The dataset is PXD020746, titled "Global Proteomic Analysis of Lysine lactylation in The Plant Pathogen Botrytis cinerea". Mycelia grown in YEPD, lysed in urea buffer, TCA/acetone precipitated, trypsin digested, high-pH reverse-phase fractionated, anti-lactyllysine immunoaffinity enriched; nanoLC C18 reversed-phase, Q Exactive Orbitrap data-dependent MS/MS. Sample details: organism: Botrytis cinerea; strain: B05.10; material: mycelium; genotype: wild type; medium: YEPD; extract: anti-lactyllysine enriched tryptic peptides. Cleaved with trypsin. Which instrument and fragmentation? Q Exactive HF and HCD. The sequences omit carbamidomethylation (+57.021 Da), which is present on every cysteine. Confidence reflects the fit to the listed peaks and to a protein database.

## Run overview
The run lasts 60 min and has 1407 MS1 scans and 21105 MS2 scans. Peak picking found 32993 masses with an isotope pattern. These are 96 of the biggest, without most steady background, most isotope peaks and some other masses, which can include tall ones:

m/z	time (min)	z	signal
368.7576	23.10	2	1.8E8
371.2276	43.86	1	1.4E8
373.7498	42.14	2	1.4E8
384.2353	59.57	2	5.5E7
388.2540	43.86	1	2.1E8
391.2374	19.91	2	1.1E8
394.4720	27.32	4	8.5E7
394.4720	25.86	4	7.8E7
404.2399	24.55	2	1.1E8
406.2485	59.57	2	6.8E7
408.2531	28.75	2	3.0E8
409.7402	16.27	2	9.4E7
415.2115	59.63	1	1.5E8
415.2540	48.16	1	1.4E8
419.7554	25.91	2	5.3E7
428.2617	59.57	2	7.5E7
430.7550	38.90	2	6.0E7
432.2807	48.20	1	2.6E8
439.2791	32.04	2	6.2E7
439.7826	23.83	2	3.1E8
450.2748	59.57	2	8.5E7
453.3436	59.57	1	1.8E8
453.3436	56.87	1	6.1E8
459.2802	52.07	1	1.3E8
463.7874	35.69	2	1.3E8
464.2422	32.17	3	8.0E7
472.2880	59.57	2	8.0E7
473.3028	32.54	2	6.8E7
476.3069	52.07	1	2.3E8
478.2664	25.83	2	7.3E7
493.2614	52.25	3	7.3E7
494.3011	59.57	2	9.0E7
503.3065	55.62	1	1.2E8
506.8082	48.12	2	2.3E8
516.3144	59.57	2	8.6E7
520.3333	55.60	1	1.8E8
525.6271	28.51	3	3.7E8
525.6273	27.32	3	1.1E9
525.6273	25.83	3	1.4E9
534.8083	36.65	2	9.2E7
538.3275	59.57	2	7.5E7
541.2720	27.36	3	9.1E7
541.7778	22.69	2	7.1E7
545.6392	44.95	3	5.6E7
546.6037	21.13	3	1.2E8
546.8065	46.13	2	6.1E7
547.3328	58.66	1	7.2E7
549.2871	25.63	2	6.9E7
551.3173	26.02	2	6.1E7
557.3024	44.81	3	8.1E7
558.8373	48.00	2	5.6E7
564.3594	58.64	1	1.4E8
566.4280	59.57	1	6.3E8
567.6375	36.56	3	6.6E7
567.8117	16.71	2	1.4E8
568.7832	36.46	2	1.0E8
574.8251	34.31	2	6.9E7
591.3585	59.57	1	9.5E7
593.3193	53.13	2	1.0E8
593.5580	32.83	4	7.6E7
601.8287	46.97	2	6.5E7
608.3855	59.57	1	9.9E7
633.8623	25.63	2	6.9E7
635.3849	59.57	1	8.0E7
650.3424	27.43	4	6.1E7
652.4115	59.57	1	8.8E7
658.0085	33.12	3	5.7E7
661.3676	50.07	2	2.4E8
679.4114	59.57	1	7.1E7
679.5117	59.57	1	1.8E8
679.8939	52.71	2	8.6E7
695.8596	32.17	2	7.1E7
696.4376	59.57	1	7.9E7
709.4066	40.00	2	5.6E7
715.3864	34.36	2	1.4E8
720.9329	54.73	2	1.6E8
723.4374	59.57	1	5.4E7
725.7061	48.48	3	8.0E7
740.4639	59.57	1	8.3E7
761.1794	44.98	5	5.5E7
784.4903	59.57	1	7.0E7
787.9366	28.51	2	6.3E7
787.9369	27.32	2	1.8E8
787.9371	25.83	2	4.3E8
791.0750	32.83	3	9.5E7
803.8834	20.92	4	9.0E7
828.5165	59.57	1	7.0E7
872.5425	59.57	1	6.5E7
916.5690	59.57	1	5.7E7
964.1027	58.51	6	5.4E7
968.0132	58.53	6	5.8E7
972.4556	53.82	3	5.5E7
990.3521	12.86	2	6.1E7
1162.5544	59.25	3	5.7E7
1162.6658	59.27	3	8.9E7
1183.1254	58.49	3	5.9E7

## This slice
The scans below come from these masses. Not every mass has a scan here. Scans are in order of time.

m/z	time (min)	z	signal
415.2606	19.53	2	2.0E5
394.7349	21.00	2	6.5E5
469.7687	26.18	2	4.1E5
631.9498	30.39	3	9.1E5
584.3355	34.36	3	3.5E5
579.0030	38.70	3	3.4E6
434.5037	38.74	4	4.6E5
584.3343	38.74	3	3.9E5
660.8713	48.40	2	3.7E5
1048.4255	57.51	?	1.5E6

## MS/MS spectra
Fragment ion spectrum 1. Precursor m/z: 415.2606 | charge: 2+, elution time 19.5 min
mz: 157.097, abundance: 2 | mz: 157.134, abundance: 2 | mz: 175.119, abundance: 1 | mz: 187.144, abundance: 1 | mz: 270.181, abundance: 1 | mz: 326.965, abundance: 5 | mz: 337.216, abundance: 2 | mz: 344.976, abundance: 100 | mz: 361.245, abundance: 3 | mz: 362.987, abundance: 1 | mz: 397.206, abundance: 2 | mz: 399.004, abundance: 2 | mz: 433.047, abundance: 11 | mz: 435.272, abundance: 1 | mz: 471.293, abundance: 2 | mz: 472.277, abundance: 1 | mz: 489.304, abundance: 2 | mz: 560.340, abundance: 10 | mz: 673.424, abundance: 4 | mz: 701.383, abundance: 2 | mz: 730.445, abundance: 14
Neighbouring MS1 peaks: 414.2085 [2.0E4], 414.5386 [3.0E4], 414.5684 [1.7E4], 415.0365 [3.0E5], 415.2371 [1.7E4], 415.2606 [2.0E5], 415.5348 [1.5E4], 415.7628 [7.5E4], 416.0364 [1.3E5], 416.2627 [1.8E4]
Matches: {"VGLAQK(+86.04)K": "probable, 85%", "anything else": "unlikely, 15%"}
Ion assignments: 361.245: y2; 489.304: y3; 560.340: y4; 673.424: y5; 337.216: y5(2+); 730.445: y6; 157.097: b2; 270.181: b3; 471.293: y3-18; 472.277: y3-17

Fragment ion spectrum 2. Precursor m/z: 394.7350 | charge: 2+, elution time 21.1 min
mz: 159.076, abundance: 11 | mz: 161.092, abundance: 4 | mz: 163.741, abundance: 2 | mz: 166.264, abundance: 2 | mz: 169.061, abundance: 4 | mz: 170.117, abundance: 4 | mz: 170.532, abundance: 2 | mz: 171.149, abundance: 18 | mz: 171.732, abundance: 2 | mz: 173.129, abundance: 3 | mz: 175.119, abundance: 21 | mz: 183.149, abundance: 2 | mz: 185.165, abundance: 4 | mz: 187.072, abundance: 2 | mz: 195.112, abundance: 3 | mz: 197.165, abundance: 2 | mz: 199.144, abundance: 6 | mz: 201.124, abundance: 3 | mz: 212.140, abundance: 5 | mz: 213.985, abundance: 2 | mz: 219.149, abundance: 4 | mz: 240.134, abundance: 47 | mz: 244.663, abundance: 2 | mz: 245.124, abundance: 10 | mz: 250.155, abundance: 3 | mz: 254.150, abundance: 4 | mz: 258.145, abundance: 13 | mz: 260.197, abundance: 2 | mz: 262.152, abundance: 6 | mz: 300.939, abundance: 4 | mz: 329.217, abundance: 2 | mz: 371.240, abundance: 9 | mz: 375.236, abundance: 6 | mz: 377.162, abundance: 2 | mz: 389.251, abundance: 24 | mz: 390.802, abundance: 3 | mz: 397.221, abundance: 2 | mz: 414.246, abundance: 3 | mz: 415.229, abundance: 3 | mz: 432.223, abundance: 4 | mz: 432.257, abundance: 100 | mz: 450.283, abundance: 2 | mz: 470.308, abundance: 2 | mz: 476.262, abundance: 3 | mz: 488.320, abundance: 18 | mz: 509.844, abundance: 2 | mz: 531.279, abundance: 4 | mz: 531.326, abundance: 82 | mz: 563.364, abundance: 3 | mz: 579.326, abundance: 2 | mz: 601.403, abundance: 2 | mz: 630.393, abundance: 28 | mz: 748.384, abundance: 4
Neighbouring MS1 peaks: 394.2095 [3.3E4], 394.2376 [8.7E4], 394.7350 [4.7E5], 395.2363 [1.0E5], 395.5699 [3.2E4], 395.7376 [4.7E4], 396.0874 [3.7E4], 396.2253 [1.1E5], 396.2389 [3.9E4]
Matches: {"GTVVGISR": "confident, 99%"}
Ion assignments: 175.119: y1; 262.152: y2; 375.236: y3; 432.257: y4; 531.326: y5; 630.393: y6; 159.076: b2; 258.145: b3; 245.124: y2-17; 414.246: y4-18; 415.229: y4-17; 240.134: b3-18; 171.149: int(VV-28); 173.129: int(TV-28); 199.144: int(VV); 201.124: int(TV)

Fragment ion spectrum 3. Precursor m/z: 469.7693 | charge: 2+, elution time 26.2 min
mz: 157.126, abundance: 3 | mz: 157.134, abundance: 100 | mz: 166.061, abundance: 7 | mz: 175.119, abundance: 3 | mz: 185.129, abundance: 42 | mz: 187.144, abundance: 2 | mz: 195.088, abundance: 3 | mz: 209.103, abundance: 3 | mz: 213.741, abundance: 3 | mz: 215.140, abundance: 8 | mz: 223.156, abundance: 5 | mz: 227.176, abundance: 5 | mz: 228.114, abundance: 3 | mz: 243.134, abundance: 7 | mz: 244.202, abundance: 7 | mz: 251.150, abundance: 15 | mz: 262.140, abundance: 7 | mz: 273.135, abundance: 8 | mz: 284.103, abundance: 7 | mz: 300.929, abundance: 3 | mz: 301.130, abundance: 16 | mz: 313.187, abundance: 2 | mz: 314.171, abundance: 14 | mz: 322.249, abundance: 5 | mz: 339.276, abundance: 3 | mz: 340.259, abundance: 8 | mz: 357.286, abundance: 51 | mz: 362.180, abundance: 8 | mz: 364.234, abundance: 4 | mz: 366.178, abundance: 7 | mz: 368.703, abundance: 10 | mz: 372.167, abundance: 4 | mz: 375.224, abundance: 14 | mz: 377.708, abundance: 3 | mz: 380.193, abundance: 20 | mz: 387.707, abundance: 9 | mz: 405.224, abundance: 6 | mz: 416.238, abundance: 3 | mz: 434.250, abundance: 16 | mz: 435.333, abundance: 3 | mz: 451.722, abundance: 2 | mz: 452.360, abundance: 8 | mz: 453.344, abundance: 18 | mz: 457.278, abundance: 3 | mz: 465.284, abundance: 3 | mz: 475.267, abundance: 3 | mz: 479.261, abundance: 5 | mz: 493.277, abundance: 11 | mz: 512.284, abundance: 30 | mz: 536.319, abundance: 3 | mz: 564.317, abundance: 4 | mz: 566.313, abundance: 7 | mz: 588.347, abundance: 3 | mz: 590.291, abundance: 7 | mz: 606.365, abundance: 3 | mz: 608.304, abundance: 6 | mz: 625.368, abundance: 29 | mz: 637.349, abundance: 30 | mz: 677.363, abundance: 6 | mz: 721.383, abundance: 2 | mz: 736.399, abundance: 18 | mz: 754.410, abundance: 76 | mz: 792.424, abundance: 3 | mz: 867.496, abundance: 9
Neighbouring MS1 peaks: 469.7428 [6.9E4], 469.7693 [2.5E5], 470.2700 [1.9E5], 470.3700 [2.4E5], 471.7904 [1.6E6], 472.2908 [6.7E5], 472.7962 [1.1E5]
Matches: {"ALEIHLDK": "confident, 99%"}
Ion assignments: 262.140: y2; 375.224: y3; 512.284: y4; 625.368: y5; 313.187: y5(2+); 754.410: y6; 377.708: y6(2+); 867.496: y7; 434.250: y7(2+); 185.129: b2; 314.171: b3; 564.317: b5; 792.424: b7; 736.399: y6-18; 368.703: y6-18(2+); 387.707: b7-18(2+); 157.134: a2; 536.319: a5; 215.140: int(LE-28); 223.156: int(IH-28); 243.134: int(LE); 251.150: int(IH); 362.180: int(EIH-18); 364.234: int(IHL); 366.178: int(HLD); 380.193: int(EIH); 479.261: int(IHLD); 493.277: int(LEIH)

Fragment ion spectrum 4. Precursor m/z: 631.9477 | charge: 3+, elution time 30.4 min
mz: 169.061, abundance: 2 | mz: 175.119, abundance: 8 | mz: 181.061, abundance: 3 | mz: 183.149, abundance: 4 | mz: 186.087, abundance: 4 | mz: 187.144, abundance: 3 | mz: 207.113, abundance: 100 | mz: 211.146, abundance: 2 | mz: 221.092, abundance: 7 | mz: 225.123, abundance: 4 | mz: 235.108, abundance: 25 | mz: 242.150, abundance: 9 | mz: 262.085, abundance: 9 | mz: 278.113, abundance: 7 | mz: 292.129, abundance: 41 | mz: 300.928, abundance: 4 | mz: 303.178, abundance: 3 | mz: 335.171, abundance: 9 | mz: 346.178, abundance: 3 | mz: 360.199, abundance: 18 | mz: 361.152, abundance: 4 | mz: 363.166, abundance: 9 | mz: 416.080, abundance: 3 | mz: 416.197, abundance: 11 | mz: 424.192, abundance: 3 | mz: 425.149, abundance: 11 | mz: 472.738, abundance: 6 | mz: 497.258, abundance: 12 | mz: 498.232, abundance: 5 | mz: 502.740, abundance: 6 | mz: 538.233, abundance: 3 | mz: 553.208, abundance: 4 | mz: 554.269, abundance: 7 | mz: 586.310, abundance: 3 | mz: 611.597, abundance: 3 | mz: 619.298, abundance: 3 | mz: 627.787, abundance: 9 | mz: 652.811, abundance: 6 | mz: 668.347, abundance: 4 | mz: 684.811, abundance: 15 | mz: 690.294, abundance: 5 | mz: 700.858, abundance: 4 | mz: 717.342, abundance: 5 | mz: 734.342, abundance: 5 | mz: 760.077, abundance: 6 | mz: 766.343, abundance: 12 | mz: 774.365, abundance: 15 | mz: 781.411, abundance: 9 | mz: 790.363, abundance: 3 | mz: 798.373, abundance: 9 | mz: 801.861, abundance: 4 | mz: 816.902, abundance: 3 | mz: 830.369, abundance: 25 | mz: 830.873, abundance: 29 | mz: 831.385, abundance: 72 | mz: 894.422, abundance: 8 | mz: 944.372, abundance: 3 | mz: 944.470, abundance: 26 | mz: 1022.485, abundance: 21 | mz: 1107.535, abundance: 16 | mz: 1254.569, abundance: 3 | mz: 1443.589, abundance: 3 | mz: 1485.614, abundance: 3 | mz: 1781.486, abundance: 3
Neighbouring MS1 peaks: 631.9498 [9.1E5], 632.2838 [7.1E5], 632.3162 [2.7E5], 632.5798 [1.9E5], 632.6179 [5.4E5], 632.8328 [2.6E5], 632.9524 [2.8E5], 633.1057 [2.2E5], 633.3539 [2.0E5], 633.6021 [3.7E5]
Matches: {"AYGAYNM(+15.99)YLGGGYHGQR": "confident, 99%"}
Ion assignments: 175.119: y1; 303.178: y2; 360.199: y3; 497.258: y4; 717.342: y6; 774.365: y7; 831.385: y8; 416.197: y8(2+); 944.470: y9; 472.738: y9(2+); 1107.535: y10; 554.269: y10(2+); 1254.569: y11; 627.787: y11(2+); 684.811: y12(2+); 766.343: y13(2+); 801.861: y14(2+); 830.369: y15(2+); 235.108: b2; 292.129: b3; 363.166: b4; 652.811: y12-64(2+); 734.342: y13-64(2+); 798.373: y15-64(2+); 207.113: a2; 335.171: a4; 186.087: int(GQ); 221.092: int(YG); 262.085: int(NM(+15.99)); 278.113: int(YN); 424.192: int(M(+15.99)YL); 425.149: int(YNM(+15.99)); 538.233: int(NM(+15.99)YL); 830.873: y15(2+) M+1

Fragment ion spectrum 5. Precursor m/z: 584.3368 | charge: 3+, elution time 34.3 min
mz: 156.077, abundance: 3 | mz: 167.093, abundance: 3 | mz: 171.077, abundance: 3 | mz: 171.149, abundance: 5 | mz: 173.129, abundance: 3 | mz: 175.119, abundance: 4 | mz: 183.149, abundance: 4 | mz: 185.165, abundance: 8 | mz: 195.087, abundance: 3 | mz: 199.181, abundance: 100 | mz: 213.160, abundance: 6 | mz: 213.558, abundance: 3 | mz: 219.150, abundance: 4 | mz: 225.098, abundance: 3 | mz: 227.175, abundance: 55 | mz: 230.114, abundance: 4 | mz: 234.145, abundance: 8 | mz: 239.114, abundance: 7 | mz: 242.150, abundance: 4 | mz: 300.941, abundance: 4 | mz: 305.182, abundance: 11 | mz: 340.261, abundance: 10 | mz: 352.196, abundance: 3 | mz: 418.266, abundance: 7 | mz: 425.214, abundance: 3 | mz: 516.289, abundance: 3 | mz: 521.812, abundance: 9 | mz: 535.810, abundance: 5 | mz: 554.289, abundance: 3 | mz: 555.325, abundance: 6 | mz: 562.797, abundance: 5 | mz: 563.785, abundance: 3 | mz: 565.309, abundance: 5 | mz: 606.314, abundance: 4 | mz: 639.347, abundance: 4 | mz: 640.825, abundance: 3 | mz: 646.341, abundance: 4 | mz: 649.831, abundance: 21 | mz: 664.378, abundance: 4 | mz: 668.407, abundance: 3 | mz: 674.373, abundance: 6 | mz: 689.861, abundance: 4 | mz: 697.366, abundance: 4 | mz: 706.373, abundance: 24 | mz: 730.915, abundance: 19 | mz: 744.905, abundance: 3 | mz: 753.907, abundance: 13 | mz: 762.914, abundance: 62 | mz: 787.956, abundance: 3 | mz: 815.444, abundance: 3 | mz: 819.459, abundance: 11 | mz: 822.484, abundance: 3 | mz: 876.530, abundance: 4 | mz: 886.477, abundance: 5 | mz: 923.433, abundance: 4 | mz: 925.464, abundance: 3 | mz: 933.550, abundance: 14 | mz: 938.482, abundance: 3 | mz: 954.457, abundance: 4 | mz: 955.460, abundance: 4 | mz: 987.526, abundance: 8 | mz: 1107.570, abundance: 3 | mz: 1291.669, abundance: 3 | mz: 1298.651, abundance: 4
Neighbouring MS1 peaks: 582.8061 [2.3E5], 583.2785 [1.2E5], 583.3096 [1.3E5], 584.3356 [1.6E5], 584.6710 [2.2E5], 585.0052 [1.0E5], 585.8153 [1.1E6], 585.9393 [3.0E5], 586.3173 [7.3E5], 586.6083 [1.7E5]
Matches: {"IILLSSHTAM(+15.99)LHLASK": "confident, 99%"}
Ion assignments: 234.145: y2; 305.182: y3; 418.266: y4; 555.325: y5; 668.407: y6; 815.444: y7; 886.477: y8; 987.526: y9; 562.797: y10(2+); 606.314: y11(2+); 1298.651: y12; 649.831: y12(2+); 706.373: y13(2+); 762.914: y14(2+); 819.459: y15(2+); 227.175: b2; 340.261: b3; 822.484: y8-64; 1107.570: y10-17; 554.289: y10-17(2+); 640.825: y12-18(2+); 674.373: y13-64(2+); 697.366: y13-18(2+); 730.915: y14-64(2+); 753.907: y14-18(2+); 199.181: a2; 225.098: int(SH); 239.114: int(HT); 425.214: int(LSSH)

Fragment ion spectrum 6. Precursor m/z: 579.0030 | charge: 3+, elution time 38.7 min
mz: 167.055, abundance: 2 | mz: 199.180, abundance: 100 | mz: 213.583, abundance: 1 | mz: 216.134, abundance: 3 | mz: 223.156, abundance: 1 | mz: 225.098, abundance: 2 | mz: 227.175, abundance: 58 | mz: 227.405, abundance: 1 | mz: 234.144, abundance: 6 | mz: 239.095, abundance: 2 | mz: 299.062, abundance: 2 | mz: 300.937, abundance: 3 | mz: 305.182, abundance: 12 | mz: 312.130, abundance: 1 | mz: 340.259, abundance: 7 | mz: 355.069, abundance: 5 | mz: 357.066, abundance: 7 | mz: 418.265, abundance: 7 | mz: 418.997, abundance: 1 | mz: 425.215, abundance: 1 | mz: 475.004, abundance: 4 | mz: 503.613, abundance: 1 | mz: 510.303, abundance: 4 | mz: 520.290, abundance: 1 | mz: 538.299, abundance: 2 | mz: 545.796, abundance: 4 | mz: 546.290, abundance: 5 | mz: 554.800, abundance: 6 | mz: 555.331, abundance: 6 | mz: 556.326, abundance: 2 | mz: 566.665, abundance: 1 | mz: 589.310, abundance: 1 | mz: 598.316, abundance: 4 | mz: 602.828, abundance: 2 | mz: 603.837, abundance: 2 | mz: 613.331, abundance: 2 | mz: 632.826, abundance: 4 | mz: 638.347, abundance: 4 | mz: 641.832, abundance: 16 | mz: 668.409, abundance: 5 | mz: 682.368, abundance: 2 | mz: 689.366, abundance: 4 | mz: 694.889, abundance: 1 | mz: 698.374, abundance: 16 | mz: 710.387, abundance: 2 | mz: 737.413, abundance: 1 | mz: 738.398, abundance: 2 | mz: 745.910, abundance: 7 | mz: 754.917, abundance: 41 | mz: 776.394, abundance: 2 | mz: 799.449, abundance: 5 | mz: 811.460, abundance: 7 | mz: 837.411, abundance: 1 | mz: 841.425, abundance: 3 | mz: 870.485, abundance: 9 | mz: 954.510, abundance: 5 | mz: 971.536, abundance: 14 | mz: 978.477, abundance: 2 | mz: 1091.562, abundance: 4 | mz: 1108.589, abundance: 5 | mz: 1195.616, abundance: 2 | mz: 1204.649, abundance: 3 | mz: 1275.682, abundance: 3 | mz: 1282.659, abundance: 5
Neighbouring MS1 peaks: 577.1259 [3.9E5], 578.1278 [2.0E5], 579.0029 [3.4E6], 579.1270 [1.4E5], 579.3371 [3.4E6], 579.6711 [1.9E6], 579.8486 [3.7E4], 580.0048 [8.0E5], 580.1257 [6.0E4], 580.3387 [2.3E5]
Relative to scan 5, the neutral mass is about 16.00 Da lighter. Shared peaks include scan 5's b2, b3, y2, y3, y4, y5 and y6. Shifted by that mass, divided by the ion's charge: scan 5's y7 to 799.449, y8 to 870.485, y9 to 971.536, y10(2+) to 554.800, y11(2+) to 598.316.
Matches: {"IILLSSHTAMLHLASK": "confident, 99%"}
Ion assignments: 234.144: y2; 305.182: y3; 418.265: y4; 555.331: y5; 668.409: y6; 799.449: y7; 870.485: y8; 971.536: y9; 1108.589: y10; 554.800: y10(2+); 1195.616: y11; 598.316: y11(2+); 1282.659: y12; 641.832: y12(2+); 698.374: y13(2+); 754.917: y14(2+); 503.613: y14(3+); 811.460: y15(2+); 227.175: b2; 340.259: b3; 216.134: y2-18; 538.299: y5-17; 954.510: y9-17; 1091.562: y10-17; 545.796: y10-18(2+); 546.290: y10-17(2+); 589.310: y11-18(2+); 632.826: y12-18(2+); 689.366: y13-18(2+); 745.910: y14-18(2+); 199.180: a2; 225.098: int(SH); 312.130: int(SSH); 425.215: int(LSSH)

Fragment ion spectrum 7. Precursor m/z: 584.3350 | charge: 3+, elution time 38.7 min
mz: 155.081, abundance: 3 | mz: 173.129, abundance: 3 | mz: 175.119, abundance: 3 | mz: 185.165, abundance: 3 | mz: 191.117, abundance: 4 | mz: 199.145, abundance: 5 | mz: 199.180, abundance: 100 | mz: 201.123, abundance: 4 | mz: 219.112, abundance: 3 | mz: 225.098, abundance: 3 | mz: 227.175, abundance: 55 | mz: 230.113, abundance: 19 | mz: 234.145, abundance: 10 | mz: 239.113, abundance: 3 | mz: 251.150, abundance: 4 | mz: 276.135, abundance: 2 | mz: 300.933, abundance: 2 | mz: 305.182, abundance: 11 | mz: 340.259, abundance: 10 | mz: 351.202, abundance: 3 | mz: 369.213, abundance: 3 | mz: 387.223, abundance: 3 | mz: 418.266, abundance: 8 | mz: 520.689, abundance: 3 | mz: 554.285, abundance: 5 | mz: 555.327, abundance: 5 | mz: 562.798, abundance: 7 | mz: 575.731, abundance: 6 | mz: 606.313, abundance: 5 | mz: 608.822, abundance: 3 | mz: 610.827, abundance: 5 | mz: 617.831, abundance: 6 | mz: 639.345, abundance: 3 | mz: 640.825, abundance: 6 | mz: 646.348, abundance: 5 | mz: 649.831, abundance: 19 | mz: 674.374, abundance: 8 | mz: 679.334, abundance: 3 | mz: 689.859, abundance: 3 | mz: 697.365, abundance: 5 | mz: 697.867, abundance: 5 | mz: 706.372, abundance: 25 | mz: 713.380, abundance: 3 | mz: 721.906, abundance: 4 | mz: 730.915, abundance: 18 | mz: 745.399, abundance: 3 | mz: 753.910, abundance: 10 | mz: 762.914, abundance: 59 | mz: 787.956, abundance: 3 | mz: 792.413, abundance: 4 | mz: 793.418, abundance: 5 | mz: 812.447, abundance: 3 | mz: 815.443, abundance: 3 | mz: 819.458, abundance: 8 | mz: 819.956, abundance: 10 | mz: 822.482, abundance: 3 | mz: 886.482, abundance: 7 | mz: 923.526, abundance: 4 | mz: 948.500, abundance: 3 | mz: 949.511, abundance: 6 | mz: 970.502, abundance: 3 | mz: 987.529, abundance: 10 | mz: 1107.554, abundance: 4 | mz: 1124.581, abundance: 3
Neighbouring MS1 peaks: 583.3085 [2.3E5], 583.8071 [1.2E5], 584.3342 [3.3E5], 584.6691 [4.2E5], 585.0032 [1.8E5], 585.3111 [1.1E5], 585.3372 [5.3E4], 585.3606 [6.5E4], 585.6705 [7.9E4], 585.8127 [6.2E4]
Same precursor as scan 5, but 4 min later. Recurring here: that scan's y8, y9, y10(2+), y11(2+), y12(2+), y13(2+), y14(2+) and y15(2+).
Matches: {"IILLSSHTAM(+15.99)LHLASK": "confident, 99%"}
Ion assignments: 234.145: y2; 305.182: y3; 418.266: y4; 555.327: y5; 815.443: y7; 886.482: y8; 987.529: y9; 1124.581: y10; 562.798: y10(2+); 606.313: y11(2+); 649.831: y12(2+); 706.372: y13(2+); 762.914: y14(2+); 819.458: y15(2+); 227.175: b2; 340.259: b3; 201.123: y4-17(2+); 822.482: y8-64; 923.526: y9-64; 970.502: y9-17; 1107.554: y10-17; 554.285: y10-17(2+); 617.831: y12-64(2+); 640.825: y12-18(2+); 674.374: y13-64(2+); 697.365: y13-18(2+); 730.915: y14-64(2+); 753.910: y14-18(2+); 199.180: a2; 225.098: int(SH); 239.113: int(HT); 251.150: int(LH); 697.867: y13-18(2+) M+1; 819.956: y15(2+) M+1

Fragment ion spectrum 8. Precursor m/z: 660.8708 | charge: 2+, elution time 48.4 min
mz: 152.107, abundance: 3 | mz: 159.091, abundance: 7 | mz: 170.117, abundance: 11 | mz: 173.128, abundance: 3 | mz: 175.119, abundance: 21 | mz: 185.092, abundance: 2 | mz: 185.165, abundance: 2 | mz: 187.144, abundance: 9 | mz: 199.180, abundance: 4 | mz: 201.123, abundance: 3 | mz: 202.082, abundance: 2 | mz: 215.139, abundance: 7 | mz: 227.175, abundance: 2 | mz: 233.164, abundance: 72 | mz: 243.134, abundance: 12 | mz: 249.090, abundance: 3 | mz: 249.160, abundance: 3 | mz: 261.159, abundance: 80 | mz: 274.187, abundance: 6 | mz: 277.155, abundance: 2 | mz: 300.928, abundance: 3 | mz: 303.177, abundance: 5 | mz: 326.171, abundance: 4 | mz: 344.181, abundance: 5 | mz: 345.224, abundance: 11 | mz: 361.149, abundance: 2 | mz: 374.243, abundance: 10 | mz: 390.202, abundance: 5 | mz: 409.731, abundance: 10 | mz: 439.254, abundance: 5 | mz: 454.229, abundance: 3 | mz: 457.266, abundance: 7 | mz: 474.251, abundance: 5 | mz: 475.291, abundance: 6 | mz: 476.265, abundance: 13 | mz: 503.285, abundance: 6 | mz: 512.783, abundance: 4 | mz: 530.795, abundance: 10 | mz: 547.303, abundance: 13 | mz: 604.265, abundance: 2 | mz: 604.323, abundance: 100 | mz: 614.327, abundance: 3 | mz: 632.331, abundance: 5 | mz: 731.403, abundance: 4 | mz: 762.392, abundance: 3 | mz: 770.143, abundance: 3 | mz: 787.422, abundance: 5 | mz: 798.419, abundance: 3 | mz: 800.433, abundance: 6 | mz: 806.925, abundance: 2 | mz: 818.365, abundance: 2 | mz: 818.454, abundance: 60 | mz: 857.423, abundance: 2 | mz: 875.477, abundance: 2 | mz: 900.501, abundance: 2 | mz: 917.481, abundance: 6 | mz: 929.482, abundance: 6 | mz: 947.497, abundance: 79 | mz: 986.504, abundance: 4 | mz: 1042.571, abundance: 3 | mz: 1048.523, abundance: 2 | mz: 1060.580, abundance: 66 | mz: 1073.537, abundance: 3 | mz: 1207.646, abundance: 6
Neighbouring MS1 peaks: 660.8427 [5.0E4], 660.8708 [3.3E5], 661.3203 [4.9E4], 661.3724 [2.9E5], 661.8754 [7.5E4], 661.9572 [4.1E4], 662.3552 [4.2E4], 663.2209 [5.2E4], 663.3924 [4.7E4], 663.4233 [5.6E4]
Matches: {"LFIEK(+86.04)GAMAVR": "probable, 90%"}
Ion assignments: 175.119: y1; 274.187: y2; 345.224: y3; 476.265: y4; 547.303: y5; 604.323: y6; 818.454: y7; 409.731: y7(2+); 947.497: y8; 474.251: y8(2+); 1060.580: y9; 530.795: y9(2+); 1207.646: y10; 261.159: b2; 374.243: b3; 503.285: b4; 929.482: y8-18; 1042.571: y9-18; 233.164: a2; 475.291: a4; 215.139: int(IE-28); 243.134: int(IE); 326.171: int(EK(+86.04)-18); 344.181: int(EK(+86.04)); 390.202: int(FIE); 439.254: int(IEK(+86.04)-18); 457.266: int(IEK(+86.04))

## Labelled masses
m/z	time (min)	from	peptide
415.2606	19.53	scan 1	VGLAQK(+86.04)K
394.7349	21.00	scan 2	GTVVGISR
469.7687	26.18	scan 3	ALEIHLDK
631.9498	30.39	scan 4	AYGAYNM(+15.99)YLGGGYHGQR
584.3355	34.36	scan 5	IILLSSHTAM(+15.99)LHLASK
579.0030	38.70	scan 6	IILLSSHTAMLHLASK
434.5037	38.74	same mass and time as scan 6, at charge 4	IILLSSHTAMLHLASK
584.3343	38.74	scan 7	IILLSSHTAM(+15.99)LHLASK
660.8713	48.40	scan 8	LFIEK(+86.04)GAMAVR
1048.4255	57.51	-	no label